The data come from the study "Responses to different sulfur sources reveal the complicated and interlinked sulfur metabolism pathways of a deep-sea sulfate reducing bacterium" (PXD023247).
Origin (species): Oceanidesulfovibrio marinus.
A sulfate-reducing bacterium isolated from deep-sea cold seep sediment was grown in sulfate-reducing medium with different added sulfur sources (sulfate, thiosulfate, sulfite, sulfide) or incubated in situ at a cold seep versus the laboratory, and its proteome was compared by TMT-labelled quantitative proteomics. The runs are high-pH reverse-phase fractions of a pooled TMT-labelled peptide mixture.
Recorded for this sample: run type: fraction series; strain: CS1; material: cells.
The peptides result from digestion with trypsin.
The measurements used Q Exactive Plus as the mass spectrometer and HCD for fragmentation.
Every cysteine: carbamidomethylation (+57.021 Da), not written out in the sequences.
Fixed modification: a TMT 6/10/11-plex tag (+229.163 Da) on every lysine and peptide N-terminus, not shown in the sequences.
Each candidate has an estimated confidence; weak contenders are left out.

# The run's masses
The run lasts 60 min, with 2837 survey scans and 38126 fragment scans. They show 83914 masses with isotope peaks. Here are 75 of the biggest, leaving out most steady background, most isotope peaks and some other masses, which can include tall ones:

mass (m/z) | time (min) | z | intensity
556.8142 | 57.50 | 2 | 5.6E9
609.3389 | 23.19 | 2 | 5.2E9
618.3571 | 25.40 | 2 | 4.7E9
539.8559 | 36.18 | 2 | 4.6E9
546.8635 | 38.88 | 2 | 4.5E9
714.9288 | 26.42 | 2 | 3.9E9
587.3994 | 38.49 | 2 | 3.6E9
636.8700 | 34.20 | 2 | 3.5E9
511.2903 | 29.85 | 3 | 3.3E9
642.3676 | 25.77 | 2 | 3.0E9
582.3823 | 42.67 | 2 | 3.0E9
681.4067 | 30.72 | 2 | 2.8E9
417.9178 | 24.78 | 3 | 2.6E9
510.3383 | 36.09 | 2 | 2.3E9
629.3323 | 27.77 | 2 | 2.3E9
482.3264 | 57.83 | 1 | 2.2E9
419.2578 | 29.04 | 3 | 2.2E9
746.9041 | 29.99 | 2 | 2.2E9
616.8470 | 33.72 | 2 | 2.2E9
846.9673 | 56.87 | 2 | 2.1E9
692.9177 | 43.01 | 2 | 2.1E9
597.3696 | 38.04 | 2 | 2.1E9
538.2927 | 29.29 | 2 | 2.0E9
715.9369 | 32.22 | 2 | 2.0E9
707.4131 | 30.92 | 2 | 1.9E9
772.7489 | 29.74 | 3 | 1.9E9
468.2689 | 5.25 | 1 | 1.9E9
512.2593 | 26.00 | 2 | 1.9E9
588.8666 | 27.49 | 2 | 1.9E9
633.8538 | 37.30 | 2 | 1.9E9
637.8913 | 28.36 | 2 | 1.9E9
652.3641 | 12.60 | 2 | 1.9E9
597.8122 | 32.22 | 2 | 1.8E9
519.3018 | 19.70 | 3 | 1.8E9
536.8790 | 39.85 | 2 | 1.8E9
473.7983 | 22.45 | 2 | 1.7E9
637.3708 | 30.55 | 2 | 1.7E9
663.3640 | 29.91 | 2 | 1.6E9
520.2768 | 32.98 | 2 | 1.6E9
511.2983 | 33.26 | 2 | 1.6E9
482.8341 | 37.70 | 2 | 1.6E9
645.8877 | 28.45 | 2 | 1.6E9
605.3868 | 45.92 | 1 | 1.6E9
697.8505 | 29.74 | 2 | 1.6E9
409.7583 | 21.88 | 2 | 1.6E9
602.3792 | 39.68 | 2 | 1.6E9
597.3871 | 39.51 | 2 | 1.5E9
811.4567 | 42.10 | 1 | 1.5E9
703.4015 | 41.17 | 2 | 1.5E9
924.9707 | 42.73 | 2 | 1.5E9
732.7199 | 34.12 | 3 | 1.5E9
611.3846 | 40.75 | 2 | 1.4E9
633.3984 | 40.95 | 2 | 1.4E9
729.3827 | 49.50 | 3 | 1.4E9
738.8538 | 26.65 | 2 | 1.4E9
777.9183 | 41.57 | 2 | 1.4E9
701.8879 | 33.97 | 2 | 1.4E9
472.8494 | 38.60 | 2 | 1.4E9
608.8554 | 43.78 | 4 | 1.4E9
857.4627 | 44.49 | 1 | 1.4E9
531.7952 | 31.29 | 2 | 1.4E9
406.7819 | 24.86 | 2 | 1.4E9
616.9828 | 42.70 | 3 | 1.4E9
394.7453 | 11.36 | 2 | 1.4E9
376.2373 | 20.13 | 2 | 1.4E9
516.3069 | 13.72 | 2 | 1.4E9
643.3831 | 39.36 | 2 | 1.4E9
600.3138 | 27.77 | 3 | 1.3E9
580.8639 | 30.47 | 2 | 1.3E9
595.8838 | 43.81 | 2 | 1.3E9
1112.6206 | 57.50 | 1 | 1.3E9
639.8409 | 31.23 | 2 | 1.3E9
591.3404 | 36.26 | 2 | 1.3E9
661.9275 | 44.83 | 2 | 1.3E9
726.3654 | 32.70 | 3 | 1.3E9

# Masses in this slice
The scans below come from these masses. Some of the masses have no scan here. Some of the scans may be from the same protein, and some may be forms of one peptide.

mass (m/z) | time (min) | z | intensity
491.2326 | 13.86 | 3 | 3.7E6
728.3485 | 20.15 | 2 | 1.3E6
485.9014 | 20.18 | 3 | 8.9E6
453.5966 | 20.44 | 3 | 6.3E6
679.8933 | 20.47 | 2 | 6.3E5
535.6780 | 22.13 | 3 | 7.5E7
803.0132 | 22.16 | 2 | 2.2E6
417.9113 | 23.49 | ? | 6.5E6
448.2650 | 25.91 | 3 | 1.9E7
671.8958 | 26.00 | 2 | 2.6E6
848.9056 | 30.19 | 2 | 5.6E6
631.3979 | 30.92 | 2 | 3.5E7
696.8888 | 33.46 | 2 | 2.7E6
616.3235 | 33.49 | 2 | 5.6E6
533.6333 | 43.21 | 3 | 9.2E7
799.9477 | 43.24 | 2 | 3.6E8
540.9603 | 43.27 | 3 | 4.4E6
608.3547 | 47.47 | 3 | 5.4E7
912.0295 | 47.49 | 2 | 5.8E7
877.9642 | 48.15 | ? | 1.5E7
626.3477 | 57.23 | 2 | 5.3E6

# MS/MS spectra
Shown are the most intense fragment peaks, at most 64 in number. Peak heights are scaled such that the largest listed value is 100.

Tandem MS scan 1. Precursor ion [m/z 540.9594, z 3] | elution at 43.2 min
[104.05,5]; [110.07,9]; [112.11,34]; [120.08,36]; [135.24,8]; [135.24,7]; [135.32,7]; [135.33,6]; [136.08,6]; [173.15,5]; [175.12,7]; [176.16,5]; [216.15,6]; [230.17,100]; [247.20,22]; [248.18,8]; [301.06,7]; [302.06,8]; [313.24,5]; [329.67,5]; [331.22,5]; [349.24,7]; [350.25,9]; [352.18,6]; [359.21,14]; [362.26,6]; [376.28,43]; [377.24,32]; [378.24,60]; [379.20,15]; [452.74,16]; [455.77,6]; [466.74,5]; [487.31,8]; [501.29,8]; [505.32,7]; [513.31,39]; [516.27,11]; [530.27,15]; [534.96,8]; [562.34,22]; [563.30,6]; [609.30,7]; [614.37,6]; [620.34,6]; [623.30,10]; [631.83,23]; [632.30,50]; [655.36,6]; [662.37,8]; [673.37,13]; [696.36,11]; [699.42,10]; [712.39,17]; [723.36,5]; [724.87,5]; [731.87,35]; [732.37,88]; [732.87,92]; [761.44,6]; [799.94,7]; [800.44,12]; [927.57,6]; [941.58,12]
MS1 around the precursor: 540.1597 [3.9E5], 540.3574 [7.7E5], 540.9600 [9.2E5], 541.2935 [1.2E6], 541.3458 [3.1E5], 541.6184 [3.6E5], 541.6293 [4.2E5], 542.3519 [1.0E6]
Sequences that fit: {"EFGVVFEGEK and a sodium ion in place of a proton (+21.982 Da), position not fixed by the fragments": "very likely"}
From: DUF4198 domain-containing protein (DQK91_11590, A0A6P1ZI31)
Fragment ions:
[104.05,5] ?; [110.07,9] ?; [112.11,34] ?; [120.08,36] F immonium; [135.24,8] ?; [135.24,7] ?; [135.32,7] ?; [135.33,6] ?; [136.08,6] ?; [173.15,5] ?; [175.12,7] ?; [176.16,5] ?; [216.15,6] ?; [230.17,100] cleaved tag; [247.20,22] ?; [248.18,8] ?; [301.06,7] ?; [302.06,8] ?; [313.24,5] ?; [329.67,5] ?; [331.22,5] a1; [349.24,7] ?; [350.25,9] ?; [352.18,6] ?; [359.21,14] b1; [362.26,6] ?; [376.28,43] y1; [377.24,32] ?; [378.24,60] ?; [379.20,15] ?; [452.74,16] ?; [455.77,6] ?; [466.74,5] ?; [487.31,8] y2-H2O; [501.29,8] ?; [505.32,7] y2; [513.31,39] ?; [516.27,11] ?; [530.27,15] ?; [534.96,8] p-H2O³⁺; [562.34,22] y3; [563.30,6] b3; [609.30,7] ?; [614.37,6] ?; [620.34,6] ?; [623.30,10] ?; [631.83,23] y9²⁺; [632.30,50] ?; [655.36,6] ?; [662.37,8] b4; [673.37,13] ?; [696.36,11] ?; [699.42,10] ?; [712.39,17] ?; [723.36,5] ?; [724.87,5] ?; [731.87,35] ?; [732.37,88] ?; [732.87,92] ?; [761.44,6] b5; [799.94,7] ?; [800.44,12] ?; [927.57,6] ?; [941.58,12] ?

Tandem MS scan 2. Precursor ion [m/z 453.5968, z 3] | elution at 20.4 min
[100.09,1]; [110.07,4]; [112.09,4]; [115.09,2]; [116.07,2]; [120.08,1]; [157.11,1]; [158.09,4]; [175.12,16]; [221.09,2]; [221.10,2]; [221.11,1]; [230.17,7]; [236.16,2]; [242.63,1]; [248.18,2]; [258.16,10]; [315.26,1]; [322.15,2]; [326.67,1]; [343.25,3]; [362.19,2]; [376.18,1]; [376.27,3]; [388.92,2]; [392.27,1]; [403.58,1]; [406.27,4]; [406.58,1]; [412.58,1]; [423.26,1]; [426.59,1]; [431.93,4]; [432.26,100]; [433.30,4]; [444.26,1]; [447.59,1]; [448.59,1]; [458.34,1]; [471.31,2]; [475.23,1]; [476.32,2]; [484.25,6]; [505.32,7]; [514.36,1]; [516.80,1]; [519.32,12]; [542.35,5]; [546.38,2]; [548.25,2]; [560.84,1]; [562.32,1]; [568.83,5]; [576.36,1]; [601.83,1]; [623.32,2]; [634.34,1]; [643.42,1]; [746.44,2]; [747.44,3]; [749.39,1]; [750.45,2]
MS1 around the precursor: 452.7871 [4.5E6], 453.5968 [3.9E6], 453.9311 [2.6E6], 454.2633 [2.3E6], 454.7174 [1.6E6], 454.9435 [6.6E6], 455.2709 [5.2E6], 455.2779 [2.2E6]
Sequences that fit: {"IQALRPEM(+15.99)R": "near certain"}
From: Uncharacterized protein (DQK91_08585, A0A6P1ZIJ4)
Fragment ions:
[100.09,1] ?; [110.07,4] ?; [112.09,4] R-NH3 immonium; [115.09,2] ?; [116.07,2] ?; [120.08,1] ?; [157.11,1] y1-H2O; [158.09,4] y1-NH3; [175.12,16] y1; [221.09,2] ?; [221.10,2] ?; [221.11,1] ?; [230.17,7] cleaved tag; [236.16,2] ?; [242.63,1] ?; [248.18,2] ?; [258.16,10] y2-CH4SO; [315.26,1] a1; [322.15,2] y2; [326.67,1] ?; [343.25,3] b1; [362.19,2] ?; [376.18,1] ?; [376.27,3] ?; [388.92,2] ?; [392.27,1] ?; [403.58,1] ?; [406.27,4] b5²⁺; [406.58,1] ?; [412.58,1] ?; [423.26,1] ?; [426.59,1] ?; [431.93,4] ?; [432.26,100] p-CH4SO³⁺; [433.30,4] ?; [444.26,1] ?; [447.59,1] p-H2O³⁺; [448.59,1] ?; [458.34,1] ?; [471.31,2] b2; [475.23,1] ?; [476.32,2] ?; [484.25,6] y4-CH4SO; [505.32,7] ?; [514.36,1] a3; [516.80,1] ?; [519.32,12] b7²⁺; [542.35,5] b3; [546.38,2] ?; [548.25,2] y4; [560.84,1] ?; [562.32,1] ?; [568.83,5] ?; [576.36,1] ?; [601.83,1] ?; [623.32,2] ?; [634.34,1] ?; [643.42,1] ?; [746.44,2] ?; [747.44,3] ?; [749.39,1] ?; [750.45,2] ?

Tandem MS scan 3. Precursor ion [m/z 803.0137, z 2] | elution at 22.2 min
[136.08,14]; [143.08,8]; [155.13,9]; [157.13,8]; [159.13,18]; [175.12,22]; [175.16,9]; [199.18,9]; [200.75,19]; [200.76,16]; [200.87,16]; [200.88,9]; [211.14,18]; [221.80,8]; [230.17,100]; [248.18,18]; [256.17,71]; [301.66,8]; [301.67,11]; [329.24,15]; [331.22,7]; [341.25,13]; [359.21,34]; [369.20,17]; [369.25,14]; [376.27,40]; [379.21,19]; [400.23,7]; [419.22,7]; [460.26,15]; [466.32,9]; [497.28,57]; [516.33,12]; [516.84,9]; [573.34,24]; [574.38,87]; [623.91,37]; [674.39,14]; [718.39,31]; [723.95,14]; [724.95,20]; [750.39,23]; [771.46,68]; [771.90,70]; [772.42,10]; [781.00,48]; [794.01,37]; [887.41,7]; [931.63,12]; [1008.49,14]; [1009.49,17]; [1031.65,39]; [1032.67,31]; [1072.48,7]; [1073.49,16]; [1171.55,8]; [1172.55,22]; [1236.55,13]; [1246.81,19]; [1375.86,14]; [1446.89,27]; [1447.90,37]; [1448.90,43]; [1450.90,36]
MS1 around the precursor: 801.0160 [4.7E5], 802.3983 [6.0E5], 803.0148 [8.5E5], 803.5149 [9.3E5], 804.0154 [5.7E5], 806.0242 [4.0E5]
Sequences that fit: {"ETLTKPTK": "near certain"}
From: Elongation factor G (fusA, A0A6P1ZH09)
Fragment ions:
[136.08,14] ?; [143.08,8] ?; [155.13,9] ?; [157.13,8] ?; [159.13,18] ?; [175.12,22] ?; [175.16,9] ?; [199.18,9] ?; [200.75,19] ?; [200.76,16] ?; [200.87,16] ?; [200.88,9] ?; [211.14,18] ?; [221.80,8] ?; [230.17,100] cleaved tag; [248.18,18] ?; [256.17,71] ?; [301.66,8] ?; [301.67,11] ?; [329.24,15] ?; [331.22,7] a1; [341.25,13] ?; [359.21,34] b1; [369.20,17] ?; [369.25,14] ?; [376.27,40] y1; [379.21,19] ?; [400.23,7] ?; [419.22,7] ?; [460.26,15] b2; [466.32,9] y4²⁺; [497.28,57] ?; [516.33,12] b5²⁺; [516.84,9] y5²⁺; [573.34,24] b3; [574.38,87] y3; [623.91,37] y7²⁺; [674.39,14] b4; [718.39,31] ?; [723.95,14] ?; [724.95,20] ?; [750.39,23] ?; [771.46,68] ?; [771.90,70] ?; [772.42,10] ?; [781.00,48] ?; [794.01,37] p-H2O²⁺; [887.41,7] ?; [931.63,12] y4; [1008.49,14] ?; [1009.49,17] ?; [1031.65,39] b5; [1032.67,31] y5; [1072.48,7] ?; [1073.49,16] ?; [1171.55,8] ?; [1172.55,22] ?; [1236.55,13] ?; [1246.81,19] y7; [1375.86,14] ?; [1446.89,27] ?; [1447.90,37] ?; [1448.90,43] ?; [1450.90,36] ?

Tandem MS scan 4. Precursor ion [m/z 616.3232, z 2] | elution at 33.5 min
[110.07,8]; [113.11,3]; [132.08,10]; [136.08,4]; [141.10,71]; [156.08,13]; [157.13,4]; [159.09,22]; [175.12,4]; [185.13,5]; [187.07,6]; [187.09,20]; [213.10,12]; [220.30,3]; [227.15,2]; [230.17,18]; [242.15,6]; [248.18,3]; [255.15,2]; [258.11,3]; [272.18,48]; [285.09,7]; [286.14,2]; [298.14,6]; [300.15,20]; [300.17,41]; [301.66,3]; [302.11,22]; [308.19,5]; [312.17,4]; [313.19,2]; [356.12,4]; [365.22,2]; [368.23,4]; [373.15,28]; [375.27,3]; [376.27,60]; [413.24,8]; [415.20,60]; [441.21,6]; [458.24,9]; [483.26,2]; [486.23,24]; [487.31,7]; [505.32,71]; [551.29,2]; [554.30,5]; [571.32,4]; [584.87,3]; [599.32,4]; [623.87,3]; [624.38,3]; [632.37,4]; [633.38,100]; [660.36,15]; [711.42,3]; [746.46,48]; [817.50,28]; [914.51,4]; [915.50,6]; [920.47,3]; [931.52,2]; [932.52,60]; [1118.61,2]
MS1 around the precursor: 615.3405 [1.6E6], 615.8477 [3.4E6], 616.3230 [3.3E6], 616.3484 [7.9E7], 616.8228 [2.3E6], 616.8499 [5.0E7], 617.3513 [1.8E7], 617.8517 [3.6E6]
Sequences that fit: no confident match

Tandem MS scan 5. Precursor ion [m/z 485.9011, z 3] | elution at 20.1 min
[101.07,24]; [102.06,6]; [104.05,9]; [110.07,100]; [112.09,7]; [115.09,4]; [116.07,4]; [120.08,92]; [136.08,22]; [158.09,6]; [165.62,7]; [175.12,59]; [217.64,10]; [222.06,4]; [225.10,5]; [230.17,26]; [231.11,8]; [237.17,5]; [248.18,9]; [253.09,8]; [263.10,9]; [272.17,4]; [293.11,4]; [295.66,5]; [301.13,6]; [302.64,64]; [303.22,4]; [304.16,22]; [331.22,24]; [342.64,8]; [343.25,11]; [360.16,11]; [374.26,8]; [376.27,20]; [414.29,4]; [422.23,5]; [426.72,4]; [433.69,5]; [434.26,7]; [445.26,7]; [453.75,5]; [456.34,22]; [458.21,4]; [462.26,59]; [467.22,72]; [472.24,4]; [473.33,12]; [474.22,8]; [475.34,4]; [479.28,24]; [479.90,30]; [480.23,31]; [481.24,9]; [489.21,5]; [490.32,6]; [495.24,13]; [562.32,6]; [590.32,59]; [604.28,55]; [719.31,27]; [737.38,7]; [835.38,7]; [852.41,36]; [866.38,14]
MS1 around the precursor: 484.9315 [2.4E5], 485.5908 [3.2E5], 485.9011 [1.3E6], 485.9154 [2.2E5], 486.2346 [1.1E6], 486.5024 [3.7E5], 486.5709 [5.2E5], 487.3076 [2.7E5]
Sequences that fit: {"TMQFDHYER": "near certain"}
From: Elongation factor G (fusA, A0A6P1ZH09)
Fragment ions:
[101.07,24] Q immonium; [102.06,6] E immonium; [104.05,9] M immonium; [110.07,100] H immonium; [112.09,7] R-NH3 immonium; [115.09,4] ?; [116.07,4] ?; [120.08,92] F immonium; [136.08,22] Y immonium; [158.09,6] y1-NH3; [165.62,7] ?; [175.12,59] y1; [217.64,10] ?; [222.06,4] ?; [225.10,5] DH-CO internal; [230.17,26] cleaved tag; [231.11,8] ?; [237.17,5] ?; [248.18,9] ?; [253.09,8] DH internal; [263.10,9] FD internal; [272.17,4] ?; [293.11,4] YE internal; [295.66,5] ?; [301.13,6] HY internal; [302.64,64] y4²⁺; [303.22,4] a1; [304.16,22] y2; [331.22,24] b1; [342.64,8] ?; [343.25,11] ?; [360.16,11] y5²⁺; [374.26,8] ?; [376.27,20] ?; [414.29,4] ?; [422.23,5] ?; [426.72,4] ?; [433.69,5] y6²⁺; [434.26,7] a2; [445.26,7] ?; [453.75,5] ?; [456.34,22] ?; [458.21,4] ?; [462.26,59] b2; [467.22,72] y3; [472.24,4] ?; [473.33,12] ?; [474.22,8] ?; [475.34,4] ?; [479.28,24] ?; [479.90,30] p-H2O³⁺; [480.23,31] p-NH3³⁺; [481.24,9] ?; [489.21,5] y7-NH3²⁺; [490.32,6] ?; [495.24,13] b6²⁺; [562.32,6] a3; [590.32,59] b3; [604.28,55] y4; [719.31,27] y5; [737.38,7] b4; [835.38,7] b5-NH3; [852.41,36] b5; [866.38,14] y6

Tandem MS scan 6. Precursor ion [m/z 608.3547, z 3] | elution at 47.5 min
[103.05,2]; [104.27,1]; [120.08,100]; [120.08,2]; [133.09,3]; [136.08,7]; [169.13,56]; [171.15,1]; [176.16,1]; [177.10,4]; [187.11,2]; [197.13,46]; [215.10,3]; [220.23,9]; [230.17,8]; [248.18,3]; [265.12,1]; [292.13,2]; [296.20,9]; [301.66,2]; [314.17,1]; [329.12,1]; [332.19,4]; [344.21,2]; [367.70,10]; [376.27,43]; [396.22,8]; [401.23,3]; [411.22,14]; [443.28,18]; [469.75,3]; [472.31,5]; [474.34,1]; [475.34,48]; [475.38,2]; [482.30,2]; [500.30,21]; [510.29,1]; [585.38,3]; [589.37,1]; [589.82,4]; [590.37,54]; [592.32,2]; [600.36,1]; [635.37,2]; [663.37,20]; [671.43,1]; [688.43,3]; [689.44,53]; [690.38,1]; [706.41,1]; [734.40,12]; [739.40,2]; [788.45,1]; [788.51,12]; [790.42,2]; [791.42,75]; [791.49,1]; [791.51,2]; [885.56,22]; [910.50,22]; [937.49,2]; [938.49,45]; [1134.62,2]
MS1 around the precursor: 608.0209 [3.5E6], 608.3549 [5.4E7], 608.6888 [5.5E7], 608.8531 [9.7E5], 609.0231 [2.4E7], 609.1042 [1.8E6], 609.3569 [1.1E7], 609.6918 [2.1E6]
Sequences that fit: {"NGVYAGFPVVDVK": "near certain"}
From: Elongation factor G (fusA, A0A6P1ZH09)
Fragment ions:
[103.05,2] ?; [104.27,1] ?; [120.08,100] F immonium; [120.08,2] ?; [133.09,3] ?; [136.08,7] Y immonium; [169.13,56] PV-CO internal; [171.15,1] ?; [176.16,1] ?; [177.10,4] ?; [187.11,2] VD-CO internal; [197.13,46] PV internal; [215.10,3] VD internal; [220.23,9] ?; [230.17,8] cleaved tag; [248.18,3] ?; [265.12,1] ?; [292.13,2] YAG internal; [296.20,9] PVV internal; [301.66,2] ?; [314.17,1] VVD internal; [329.12,1] ?; [332.19,4] ?; [344.21,2] b1; [367.70,10] ?; [376.27,43] y1; [396.22,8] ?; [401.23,3] b2; [411.22,14] PVVD internal; [443.28,18] y6²⁺; [469.75,3] ?; [472.31,5] a3; [474.34,1] ?; [475.34,48] y2; [475.38,2] ?; [482.30,2] b3-H2O; [500.30,21] b3; [510.29,1] PVVDV internal; [585.38,3] ?; [589.37,1] ?; [589.82,4] ?; [590.37,54] y3; [592.32,2] ?; [600.36,1] ?; [635.37,2] a4; [663.37,20] b4; [671.43,1] y4-H2O; [688.43,3] ?; [689.44,53] y4; [690.38,1] ?; [706.41,1] a5; [734.40,12] b5; [739.40,2] ?; [788.45,1] ?; [788.51,12] y5; [790.42,2] ?; [791.42,75] b6; [791.49,1] ?; [791.51,2] ?; [885.56,22] y6; [910.50,22] a7; [937.49,2] ?; [938.49,45] b7; [1134.62,2] b9

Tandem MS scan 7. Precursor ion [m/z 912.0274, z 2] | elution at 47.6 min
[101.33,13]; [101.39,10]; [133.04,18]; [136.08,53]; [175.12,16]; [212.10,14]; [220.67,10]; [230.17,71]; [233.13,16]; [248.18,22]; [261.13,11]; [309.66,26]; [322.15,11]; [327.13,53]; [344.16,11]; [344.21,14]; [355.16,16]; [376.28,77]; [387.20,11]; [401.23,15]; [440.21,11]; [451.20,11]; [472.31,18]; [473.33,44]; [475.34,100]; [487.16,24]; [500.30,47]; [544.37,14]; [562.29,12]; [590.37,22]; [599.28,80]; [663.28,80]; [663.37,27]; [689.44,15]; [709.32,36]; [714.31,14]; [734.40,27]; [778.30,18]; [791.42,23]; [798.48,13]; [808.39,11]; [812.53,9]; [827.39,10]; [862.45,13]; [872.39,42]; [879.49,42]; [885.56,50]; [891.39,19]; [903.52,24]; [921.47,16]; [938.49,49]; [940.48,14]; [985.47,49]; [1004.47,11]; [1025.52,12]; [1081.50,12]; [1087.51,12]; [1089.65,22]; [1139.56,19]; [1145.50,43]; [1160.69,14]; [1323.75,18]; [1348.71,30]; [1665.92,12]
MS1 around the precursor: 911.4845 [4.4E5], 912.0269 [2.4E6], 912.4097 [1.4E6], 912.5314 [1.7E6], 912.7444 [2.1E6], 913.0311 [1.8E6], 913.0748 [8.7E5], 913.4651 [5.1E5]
The same neutral mass as scan 6, at another charge and at about the same time. Shared peaks include that scan's b5, b6, b7, y1, y2, y3, y4 and y6.
Sequences that fit: {"NGVYAGFPVVDVK": "near certain"}
From: Elongation factor G (fusA, A0A6P1ZH09)
Fragment ions:
[101.33,13] ?; [101.39,10] ?; [133.04,18] ?; [136.08,53] Y immonium; [175.12,16] ?; [212.10,14] ?; [220.67,10] ?; [230.17,71] cleaved tag; [233.13,16] ?; [248.18,22] ?; [261.13,11] ?; [309.66,26] ?; [322.15,11] ?; [327.13,53] ?; [344.16,11] ?; [344.21,14] b1; [355.16,16] ?; [376.28,77] y1; [387.20,11] ?; [401.23,15] b2; [440.21,11] ?; [451.20,11] ?; [472.31,18] a3; [473.33,44] ?; [475.34,100] y2; [487.16,24] ?; [500.30,47] b3; [544.37,14] ?; [562.29,12] ?; [590.37,22] y3; [599.28,80] ?; [663.28,80] ?; [663.37,27] b4; [689.44,15] y4; [709.32,36] ?; [714.31,14] ?; [734.40,27] b5; [778.30,18] ?; [791.42,23] b6; [798.48,13] ?; [808.39,11] ?; [812.53,9] ?; [827.39,10] ?; [862.45,13] ?; [872.39,42] ?; [879.49,42] ?; [885.56,50] y6; [891.39,19] ?; [903.52,24] p-NH3²⁺; [921.47,16] b7-NH3; [938.49,49] b7; [940.48,14] ?; [985.47,49] ?; [1004.47,11] ?; [1025.52,12] ?; [1081.50,12] ?; [1087.51,12] ?; [1089.65,22] y8; [1139.56,19] ?; [1145.50,43] ?; [1160.69,14] y9; [1323.75,18] y10; [1348.71,30] b11; [1665.92,12] ?

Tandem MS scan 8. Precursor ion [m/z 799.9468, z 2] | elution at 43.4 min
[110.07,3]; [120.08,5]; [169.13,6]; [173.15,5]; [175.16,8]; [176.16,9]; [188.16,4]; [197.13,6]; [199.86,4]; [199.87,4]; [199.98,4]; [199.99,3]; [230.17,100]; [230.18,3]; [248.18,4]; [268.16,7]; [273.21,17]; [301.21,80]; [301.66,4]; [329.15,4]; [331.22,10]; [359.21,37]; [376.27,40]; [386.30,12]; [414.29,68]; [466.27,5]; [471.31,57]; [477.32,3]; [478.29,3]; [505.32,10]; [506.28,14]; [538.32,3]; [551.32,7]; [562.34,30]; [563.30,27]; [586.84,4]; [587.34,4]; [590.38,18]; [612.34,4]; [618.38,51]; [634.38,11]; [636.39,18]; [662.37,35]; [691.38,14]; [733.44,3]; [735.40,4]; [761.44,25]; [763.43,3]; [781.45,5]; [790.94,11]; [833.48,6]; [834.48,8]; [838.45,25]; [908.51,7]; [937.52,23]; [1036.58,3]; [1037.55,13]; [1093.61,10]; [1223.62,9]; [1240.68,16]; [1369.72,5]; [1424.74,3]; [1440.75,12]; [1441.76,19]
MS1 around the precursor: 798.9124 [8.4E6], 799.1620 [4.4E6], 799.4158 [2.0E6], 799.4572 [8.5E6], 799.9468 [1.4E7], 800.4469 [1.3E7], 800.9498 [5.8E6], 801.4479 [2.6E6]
Relative to scan 1, this peptide measures about 21.98 Da lighter. Shared peaks include scan 1's b1, b3, b4, b5, y1, y2 and y3.
Sequences that fit: {"EFGVVFEGEK": "near certain"}
From: DUF4198 domain-containing protein (DQK91_11590, A0A6P1ZI31)
Fragment ions:
[110.07,3] ?; [120.08,5] F immonium; [169.13,6] ?; [173.15,5] ?; [175.16,8] ?; [176.16,9] ?; [188.16,4] ?; [197.13,6] ?; [199.86,4] ?; [199.87,4] ?; [199.98,4] ?; [199.99,3] ?; [230.17,100] cleaved tag; [230.18,3] ?; [248.18,4] ?; [268.16,7] ?; [273.21,17] ?; [301.21,80] ?; [301.66,4] ?; [329.15,4] ?; [331.22,10] a1; [359.21,37] b1; [376.27,40] y1; [386.30,12] ?; [414.29,68] ?; [466.27,5] ?; [471.31,57] ?; [477.32,3] ?; [478.29,3] a2; [505.32,10] y2; [506.28,14] b2; [538.32,3] ?; [551.32,7] ?; [562.34,30] y3; [563.30,27] b3; [586.84,4] ?; [587.34,4] ?; [590.38,18] ?; [612.34,4] ?; [618.38,51] ?; [634.38,11] ?; [636.39,18] ?; [662.37,35] b4; [691.38,14] y4; [733.44,3] a5; [735.40,4] ?; [761.44,25] b5; [763.43,3] ?; [781.45,5] ?; [790.94,11] p-H2O²⁺; [833.48,6] ?; [834.48,8] ?; [838.45,25] y5; [908.51,7] b6; [937.52,23] y6; [1036.58,3] y7; [1037.55,13] b7; [1093.61,10] y8; [1223.62,9] b9; [1240.68,16] y9; [1369.72,5] ?; [1424.74,3] ?; [1440.75,12] ?; [1441.76,19] ?

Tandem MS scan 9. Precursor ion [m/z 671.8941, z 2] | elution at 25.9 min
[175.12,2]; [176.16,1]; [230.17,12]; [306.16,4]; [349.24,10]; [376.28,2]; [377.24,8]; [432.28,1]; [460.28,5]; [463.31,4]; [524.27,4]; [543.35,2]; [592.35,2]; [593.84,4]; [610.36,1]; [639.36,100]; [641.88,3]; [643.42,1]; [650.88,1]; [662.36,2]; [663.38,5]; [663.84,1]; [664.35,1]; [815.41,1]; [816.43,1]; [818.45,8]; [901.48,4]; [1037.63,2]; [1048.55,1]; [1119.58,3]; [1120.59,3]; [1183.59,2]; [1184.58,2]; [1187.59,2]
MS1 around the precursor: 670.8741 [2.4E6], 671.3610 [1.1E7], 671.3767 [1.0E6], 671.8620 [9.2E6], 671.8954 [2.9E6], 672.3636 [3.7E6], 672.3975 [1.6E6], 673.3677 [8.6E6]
Sequences that fit: {"IQALRPEMR": "very likely"}
From: Uncharacterized protein (DQK91_08585, A0A6P1ZIJ4)
Fragment ions:
[175.12,2] y1; [176.16,1] ?; [230.17,12] cleaved tag; [306.16,4] y2; [349.24,10] ?; [376.28,2] ?; [377.24,8] ?; [432.28,1] ?; [460.28,5] ?; [463.31,4] ?; [524.27,4] ?; [543.35,2] ?; [592.35,2] ?; [593.84,4] ?; [610.36,1] ?; [639.36,100] ?; [641.88,3] ?; [643.42,1] ?; [650.88,1] ?; [662.36,2] ?; [663.38,5] p-NH3²⁺; [663.84,1] ?; [664.35,1] ?; [815.41,1] ?; [816.43,1] ?; [818.45,8] ?; [901.48,4] ?; [1037.63,2] b7; [1048.55,1] ?; [1119.58,3] ?; [1120.59,3] ?; [1183.59,2] ?; [1184.58,2] ?; [1187.59,2] ?

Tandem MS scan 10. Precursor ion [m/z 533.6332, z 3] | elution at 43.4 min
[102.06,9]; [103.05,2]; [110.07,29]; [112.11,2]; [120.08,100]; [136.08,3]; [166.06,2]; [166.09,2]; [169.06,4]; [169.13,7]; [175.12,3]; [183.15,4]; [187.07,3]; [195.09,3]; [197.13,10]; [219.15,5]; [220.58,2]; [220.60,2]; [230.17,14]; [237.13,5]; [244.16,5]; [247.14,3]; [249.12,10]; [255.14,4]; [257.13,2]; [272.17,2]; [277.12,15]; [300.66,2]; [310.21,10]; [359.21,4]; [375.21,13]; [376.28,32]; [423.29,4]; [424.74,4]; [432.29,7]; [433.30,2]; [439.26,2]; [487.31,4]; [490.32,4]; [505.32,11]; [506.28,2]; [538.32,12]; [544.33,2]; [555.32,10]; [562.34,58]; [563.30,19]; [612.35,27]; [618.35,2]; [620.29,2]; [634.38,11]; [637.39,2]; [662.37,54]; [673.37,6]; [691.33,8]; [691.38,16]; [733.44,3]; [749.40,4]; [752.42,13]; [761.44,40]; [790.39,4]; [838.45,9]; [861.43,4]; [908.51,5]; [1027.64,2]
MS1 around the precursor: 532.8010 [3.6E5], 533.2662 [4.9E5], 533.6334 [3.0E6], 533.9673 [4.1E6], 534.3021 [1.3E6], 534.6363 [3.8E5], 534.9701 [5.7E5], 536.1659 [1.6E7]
Same neutral mass as scan 8, in a different charge state and at about the same time. The peaks in common include scan 8's b4, b5, b6, y1, y2, y3, y4 and y5.
Sequences that fit: {"EFGVVFEGEK": "near certain"}
From: DUF4198 domain-containing protein (DQK91_11590, A0A6P1ZI31)
Fragment ions:
[102.06,9] E immonium; [103.05,2] ?; [110.07,29] ?; [112.11,2] ?; [120.08,100] F immonium; [136.08,3] ?; [166.06,2] ?; [166.09,2] ?; [169.06,4] EG-H2O internal; [169.13,7] ?; [175.12,3] ?; [183.15,4] ?; [187.07,3] EG internal; [195.09,3] ?; [197.13,10] ?; [219.15,5] VF-CO internal; [220.58,2] ?; [220.60,2] ?; [230.17,14] cleaved tag; [237.13,5] ?; [244.16,5] y2-H2O²⁺; [247.14,3] VF internal; [249.12,10] FE-CO internal; [255.14,4] ?; [257.13,2] ?; [272.17,2] ?; [277.12,15] FE internal; [300.66,2] ?; [310.21,10] ?; [359.21,4] b1; [375.21,13] ?; [376.28,32] y1; [423.29,4] ?; [424.74,4] ?; [432.29,7] ?; [433.30,2] ?; [439.26,2] ?; [487.31,4] y2-H2O; [490.32,4] ?; [505.32,11] y2; [506.28,2] b2; [538.32,12] ?; [544.33,2] y3-H2O; [555.32,10] ?; [562.34,58] y3; [563.30,19] b3; [612.35,27] ?; [618.35,2] ?; [620.29,2] ?; [634.38,11] a4; [637.39,2] ?; [662.37,54] b4; [673.37,6] y4-H2O; [691.33,8] ?; [691.38,16] y4; [733.44,3] a5; [749.40,4] ?; [752.42,13] ?; [761.44,40] b5; [790.39,4] ?; [838.45,9] y5; [861.43,4] ?; [908.51,5] b6; [1027.64,2] ?

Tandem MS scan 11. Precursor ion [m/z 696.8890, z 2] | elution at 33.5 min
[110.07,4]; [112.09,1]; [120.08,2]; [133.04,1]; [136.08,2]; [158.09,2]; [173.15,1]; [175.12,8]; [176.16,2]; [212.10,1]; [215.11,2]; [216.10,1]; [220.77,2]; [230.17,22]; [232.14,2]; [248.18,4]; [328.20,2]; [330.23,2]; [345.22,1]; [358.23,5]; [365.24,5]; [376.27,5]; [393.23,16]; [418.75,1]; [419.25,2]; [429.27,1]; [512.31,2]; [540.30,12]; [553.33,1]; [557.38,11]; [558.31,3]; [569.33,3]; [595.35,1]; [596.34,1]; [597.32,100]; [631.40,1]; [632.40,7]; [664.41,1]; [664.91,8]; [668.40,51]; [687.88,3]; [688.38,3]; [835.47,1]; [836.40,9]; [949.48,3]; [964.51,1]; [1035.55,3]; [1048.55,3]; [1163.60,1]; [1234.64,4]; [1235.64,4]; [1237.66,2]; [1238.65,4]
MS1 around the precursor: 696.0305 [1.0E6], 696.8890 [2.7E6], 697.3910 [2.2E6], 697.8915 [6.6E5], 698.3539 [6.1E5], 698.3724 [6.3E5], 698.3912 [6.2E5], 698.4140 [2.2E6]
Sequences that fit: {"QAEYDLVIGR": "near certain"}
From: Peptidase M24 (DQK91_01785, A0A6P1ZLJ3)
Fragment ions:
[110.07,4] ?; [112.09,1] R-NH3 immonium; [120.08,2] ?; [133.04,1] ?; [136.08,2] Y immonium; [158.09,2] y1-NH3; [173.15,1] ?; [175.12,8] y1; [176.16,2] ?; [212.10,1] ?; [215.11,2] y2-NH3; [216.10,1] ?; [220.77,2] ?; [230.17,22] cleaved tag; [232.14,2] y2; [248.18,4] ?; [328.20,2] y3-NH3; [330.23,2] a1; [345.22,1] y3; [358.23,5] b1; [365.24,5] ?; [376.27,5] ?; [393.23,16] ?; [418.75,1] ?; [419.25,2] ?; [429.27,1] b2; [512.31,2] ?; [540.30,12] b3-H2O; [553.33,1] ?; [557.38,11] y5; [558.31,3] b3; [569.33,3] ?; [595.35,1] ?; [596.34,1] ?; [597.32,100] ?; [631.40,1] ?; [632.40,7] ?; [664.41,1] ?; [664.91,8] ?; [668.40,51] ?; [687.88,3] p-H2O²⁺; [688.38,3] p-NH3²⁺; [835.47,1] y7; [836.40,9] b5; [949.48,3] b6; [964.51,1] y8; [1035.55,3] y9; [1048.55,3] b7; [1163.60,1] ?; [1234.64,4] ?; [1235.64,4] ?; [1237.66,2] ?; [1238.65,4] ?

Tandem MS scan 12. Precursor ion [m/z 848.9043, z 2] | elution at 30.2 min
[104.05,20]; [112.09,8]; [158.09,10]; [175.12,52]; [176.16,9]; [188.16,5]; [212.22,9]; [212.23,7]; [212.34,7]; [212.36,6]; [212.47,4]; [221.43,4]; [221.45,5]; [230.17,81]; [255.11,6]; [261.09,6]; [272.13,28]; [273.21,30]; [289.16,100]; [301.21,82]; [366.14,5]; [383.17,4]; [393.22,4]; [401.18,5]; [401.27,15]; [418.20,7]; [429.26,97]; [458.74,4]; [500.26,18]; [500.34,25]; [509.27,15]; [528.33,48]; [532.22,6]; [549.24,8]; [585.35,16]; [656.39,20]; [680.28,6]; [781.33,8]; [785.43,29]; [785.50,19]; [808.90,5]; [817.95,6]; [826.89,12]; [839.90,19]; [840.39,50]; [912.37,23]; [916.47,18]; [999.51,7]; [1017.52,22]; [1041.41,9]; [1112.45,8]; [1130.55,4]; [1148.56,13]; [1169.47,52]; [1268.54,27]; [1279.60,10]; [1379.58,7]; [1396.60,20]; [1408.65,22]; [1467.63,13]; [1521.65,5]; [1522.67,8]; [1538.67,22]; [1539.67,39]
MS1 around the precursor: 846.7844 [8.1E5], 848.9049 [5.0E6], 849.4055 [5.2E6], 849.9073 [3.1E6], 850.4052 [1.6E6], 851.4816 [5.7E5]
Sequences that fit: unknown

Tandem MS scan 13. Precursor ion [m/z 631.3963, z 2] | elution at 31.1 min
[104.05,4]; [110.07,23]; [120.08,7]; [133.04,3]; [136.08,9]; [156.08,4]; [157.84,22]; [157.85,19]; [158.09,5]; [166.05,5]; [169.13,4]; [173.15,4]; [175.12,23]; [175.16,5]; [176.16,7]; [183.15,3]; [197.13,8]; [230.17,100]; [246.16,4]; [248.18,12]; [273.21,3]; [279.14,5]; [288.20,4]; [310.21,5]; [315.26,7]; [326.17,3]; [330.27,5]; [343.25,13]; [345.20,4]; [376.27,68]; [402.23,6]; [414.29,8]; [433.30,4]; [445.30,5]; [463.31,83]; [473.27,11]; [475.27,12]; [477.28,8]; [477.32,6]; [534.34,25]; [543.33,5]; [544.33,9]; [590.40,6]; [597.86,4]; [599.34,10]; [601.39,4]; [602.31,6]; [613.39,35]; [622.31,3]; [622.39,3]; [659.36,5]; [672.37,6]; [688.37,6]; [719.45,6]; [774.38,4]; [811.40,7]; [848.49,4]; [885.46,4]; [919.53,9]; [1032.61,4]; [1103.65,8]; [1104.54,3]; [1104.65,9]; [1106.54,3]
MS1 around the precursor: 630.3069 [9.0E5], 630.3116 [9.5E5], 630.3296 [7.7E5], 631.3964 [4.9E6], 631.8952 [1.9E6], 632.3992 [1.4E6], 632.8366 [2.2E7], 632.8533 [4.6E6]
Sequences that fit: {"LAEEITK": "very likely"}
From: Elongation factor G (fusA, A0A6P1ZH09)
Fragment ions:
[104.05,4] ?; [110.07,23] ?; [120.08,7] ?; [133.04,3] ?; [136.08,9] ?; [156.08,4] ?; [157.84,22] ?; [157.85,19] ?; [158.09,5] ?; [166.05,5] ?; [169.13,4] ?; [173.15,4] ?; [175.12,23] ?; [175.16,5] ?; [176.16,7] ?; [183.15,3] ?; [197.13,8] ?; [230.17,100] cleaved tag; [246.16,4] ?; [248.18,12] ?; [273.21,3] ?; [279.14,5] ?; [288.20,4] ?; [310.21,5] ?; [315.26,7] a1; [326.17,3] ?; [330.27,5] ?; [343.25,13] b1; [345.20,4] ?; [376.27,68] y1; [402.23,6] ?; [414.29,8] b2; [433.30,4] ?; [445.30,5] ?; [463.31,83] ?; [473.27,11] ?; [475.27,12] ?; [477.28,8] ?; [477.32,6] y2; [534.34,25] ?; [543.33,5] b3; [544.33,9] ?; [590.40,6] y3; [597.86,4] ?; [599.34,10] ?; [601.39,4] ?; [602.31,6] ?; [613.39,35] ?; [622.31,3] ?; [622.39,3] p-H2O²⁺; [659.36,5] ?; [672.37,6] b4; [688.37,6] ?; [719.45,6] y4; [774.38,4] ?; [811.40,7] ?; [848.49,4] y5; [885.46,4] ?; [919.53,9] y6; [1032.61,4] ?; [1103.65,8] ?; [1104.54,3] ?; [1104.65,9] ?; [1106.54,3] ?

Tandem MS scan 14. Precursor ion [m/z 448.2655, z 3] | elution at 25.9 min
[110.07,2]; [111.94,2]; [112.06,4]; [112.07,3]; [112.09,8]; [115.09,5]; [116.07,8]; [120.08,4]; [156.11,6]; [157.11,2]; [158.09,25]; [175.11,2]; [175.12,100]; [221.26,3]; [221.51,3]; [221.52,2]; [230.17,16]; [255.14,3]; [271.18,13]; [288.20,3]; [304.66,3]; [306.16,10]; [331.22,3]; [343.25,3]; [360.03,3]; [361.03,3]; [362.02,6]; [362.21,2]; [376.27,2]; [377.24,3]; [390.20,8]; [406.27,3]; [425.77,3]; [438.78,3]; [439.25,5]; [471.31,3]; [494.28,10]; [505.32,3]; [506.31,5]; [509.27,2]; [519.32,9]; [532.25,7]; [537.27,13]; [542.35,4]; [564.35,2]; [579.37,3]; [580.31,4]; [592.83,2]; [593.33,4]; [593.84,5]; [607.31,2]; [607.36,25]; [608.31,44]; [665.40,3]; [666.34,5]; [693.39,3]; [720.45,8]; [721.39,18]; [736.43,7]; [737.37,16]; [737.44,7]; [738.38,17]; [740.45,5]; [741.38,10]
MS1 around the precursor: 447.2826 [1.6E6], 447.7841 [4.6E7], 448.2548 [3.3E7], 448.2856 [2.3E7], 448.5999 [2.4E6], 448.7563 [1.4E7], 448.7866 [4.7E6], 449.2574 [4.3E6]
Against scan 2, this peptide measures about 15.99 Da lighter. Recurring here: that scan's b1, b2, b3, b5²⁺, b7²⁺ and y1. Moved by the same mass: scan 2's y2 to 306.16, y4 to 532.25.
Sequences that fit: {"IQALRPEMR": "near certain"}
From: Uncharacterized protein (DQK91_08585, A0A6P1ZIJ4)
Fragment ions:
[110.07,2] ?; [111.94,2] ?; [112.06,4] ?; [112.07,3] ?; [112.09,8] R-NH3 immonium; [115.09,5] ?; [116.07,8] ?; [120.08,4] ?; [156.11,6] ?; [157.11,2] y1-H2O; [158.09,25] y1-NH3; [175.11,2] ?; [175.12,100] y1; [221.26,3] ?; [221.51,3] ?; [221.52,2] ?; [230.17,16] cleaved tag; [255.14,3] ?; [271.18,13] ?; [288.20,3] ?; [304.66,3] ?; [306.16,10] y2; [331.22,3] ?; [343.25,3] b1; [360.03,3] ?; [361.03,3] ?; [362.02,6] ?; [362.21,2] ?; [376.27,2] ?; [377.24,3] ?; [390.20,8] ?; [406.27,3] b5²⁺; [425.77,3] ?; [438.78,3] ?; [439.25,5] ?; [471.31,3] b2; [494.28,10] ?; [505.32,3] ?; [506.31,5] ?; [509.27,2] ?; [519.32,9] b7²⁺; [532.25,7] y4; [537.27,13] ?; [542.35,4] b3; [564.35,2] ?; [579.37,3] ?; [580.31,4] ?; [592.83,2] ?; [593.33,4] ?; [593.84,5] ?; [607.31,2] ?; [607.36,25] ?; [608.31,44] ?; [665.40,3] ?; [666.34,5] ?; [693.39,3] ?; [720.45,8] ?; [721.39,18] ?; [736.43,7] ?; [737.37,16] ?; [737.44,7] ?; [738.38,17] ?; [740.45,5] ?; [741.38,10] ?

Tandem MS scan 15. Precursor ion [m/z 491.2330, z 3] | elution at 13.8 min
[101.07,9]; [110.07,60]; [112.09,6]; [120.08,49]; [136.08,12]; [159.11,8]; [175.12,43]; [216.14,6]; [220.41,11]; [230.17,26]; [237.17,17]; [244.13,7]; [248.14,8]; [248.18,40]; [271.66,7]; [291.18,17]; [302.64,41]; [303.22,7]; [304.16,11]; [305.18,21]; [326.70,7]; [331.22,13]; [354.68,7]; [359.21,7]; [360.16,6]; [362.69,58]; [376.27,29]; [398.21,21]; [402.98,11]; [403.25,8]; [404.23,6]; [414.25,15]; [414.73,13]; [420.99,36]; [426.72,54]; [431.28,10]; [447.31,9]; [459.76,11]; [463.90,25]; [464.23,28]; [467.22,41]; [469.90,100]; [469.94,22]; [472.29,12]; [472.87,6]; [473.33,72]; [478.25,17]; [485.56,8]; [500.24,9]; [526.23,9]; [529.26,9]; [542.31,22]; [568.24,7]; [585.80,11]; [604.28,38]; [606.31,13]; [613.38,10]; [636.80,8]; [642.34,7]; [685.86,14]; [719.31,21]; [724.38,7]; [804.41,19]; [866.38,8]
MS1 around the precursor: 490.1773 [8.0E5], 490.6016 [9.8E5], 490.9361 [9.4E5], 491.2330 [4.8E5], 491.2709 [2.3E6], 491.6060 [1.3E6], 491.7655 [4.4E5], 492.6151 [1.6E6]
Against scan 5, this peptide measures about 16.00 Da heavier. Recurring here: scan 5's y1, y2, y3, y4, y4²⁺, y5, y5²⁺ and y6. Moved by the same mass: scan 5's b2 to 478.25, b3 to 606.31.
Sequences that fit: {"TM(+15.99)QFDHYER": "near certain"}
From: Elongation factor G (fusA, A0A6P1ZH09)
Fragment ions:
[101.07,9] Q immonium; [110.07,60] H immonium; [112.09,6] R-NH3 immonium; [120.08,49] F immonium; [136.08,12] Y immonium; [159.11,8] ?; [175.12,43] y1; [216.14,6] ?; [220.41,11] ?; [230.17,26] cleaved tag; [237.17,17] ?; [244.13,7] ?; [248.14,8] ?; [248.18,40] ?; [271.66,7] ?; [291.18,17] ?; [302.64,41] y4²⁺; [303.22,7] a1; [304.16,11] y2; [305.18,21] ?; [326.70,7] ?; [331.22,13] b1; [354.68,7] ?; [359.21,7] ?; [360.16,6] y5²⁺; [362.69,58] ?; [376.27,29] ?; [398.21,21] ?; [402.98,11] ?; [403.25,8] ?; [404.23,6] ?; [414.25,15] b2-CH4SO; [414.73,13] ?; [420.99,36] ?; [426.72,54] ?; [431.28,10] ?; [447.31,9] ?; [459.76,11] ?; [463.90,25] ?; [464.23,28] ?; [467.22,41] y3; [469.90,100] p-CH4SO³⁺; [469.94,22] ?; [472.29,12] ?; [472.87,6] ?; [473.33,72] ?; [478.25,17] b2; [485.56,8] p-NH3³⁺; [500.24,9] ?; [526.23,9] ?; [529.26,9] ?; [542.31,22] b3-CH4SO; [568.24,7] ?; [585.80,11] ?; [604.28,38] y4; [606.31,13] b3; [613.38,10] ?; [636.80,8] ?; [642.34,7] ?; [685.86,14] ?; [719.31,21] y5; [724.38,7] ?; [804.41,19] b5-CH4SO; [866.38,8] y6

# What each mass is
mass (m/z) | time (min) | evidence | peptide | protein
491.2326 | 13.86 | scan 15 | TM(+15.99)QFDHYER | fusA
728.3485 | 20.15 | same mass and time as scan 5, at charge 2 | TMQFDHYER | fusA
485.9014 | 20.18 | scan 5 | TMQFDHYER | fusA
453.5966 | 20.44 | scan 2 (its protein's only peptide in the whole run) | IQALRPEM(+15.99)R | Uncharacterized protein (A0A6P1ZIJ4) (rests on one peptide)
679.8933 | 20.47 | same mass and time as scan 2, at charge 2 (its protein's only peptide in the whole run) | IQALRPEM(+15.99)R | Uncharacterized protein (A0A6P1ZIJ4) (rests on one peptide)
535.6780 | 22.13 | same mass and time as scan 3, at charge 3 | ETLTKPTK | fusA
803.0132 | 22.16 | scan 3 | ETLTKPTK | fusA
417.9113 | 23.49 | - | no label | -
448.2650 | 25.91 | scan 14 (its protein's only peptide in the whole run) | IQALRPEMR | Uncharacterized protein (A0A6P1ZIJ4) (rests on one peptide)
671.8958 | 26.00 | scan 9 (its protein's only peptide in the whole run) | IQALRPEMR | Uncharacterized protein (A0A6P1ZIJ4) (rests on one peptide)
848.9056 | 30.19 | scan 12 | no label | -
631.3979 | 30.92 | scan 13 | LAEEITK | fusA
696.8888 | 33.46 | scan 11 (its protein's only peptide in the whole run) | QAEYDLVIGR | Peptidase M24 (A0A6P1ZLJ3) (rests on one peptide)
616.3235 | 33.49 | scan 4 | no label | -
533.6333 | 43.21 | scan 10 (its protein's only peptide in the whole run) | EFGVVFEGEK | DUF4198 domain-containing protein (A0A6P1ZI31) (rests on one peptide)
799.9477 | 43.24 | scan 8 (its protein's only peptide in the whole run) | EFGVVFEGEK | DUF4198 domain-containing protein (A0A6P1ZI31) (rests on one peptide)
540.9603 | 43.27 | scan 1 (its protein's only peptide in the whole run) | EFGVVFEGEK + a sodium ion in place of a proton (+21.982 Da) (site open) | DUF4198 domain-containing protein (A0A6P1ZI31) (rests on one peptide)
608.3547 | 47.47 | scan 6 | NGVYAGFPVVDVK | fusA
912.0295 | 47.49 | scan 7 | NGVYAGFPVVDVK | fusA
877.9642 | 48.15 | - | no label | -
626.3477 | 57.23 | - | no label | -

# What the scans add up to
- Scans 3, 5, 6, 7, 13 and 15: 4 peptides of Elongation factor G (fusA, A0A6P1ZH09). These scans cover residues 485-492, 552-564, 670-678 and 683-689 of its 693 residues.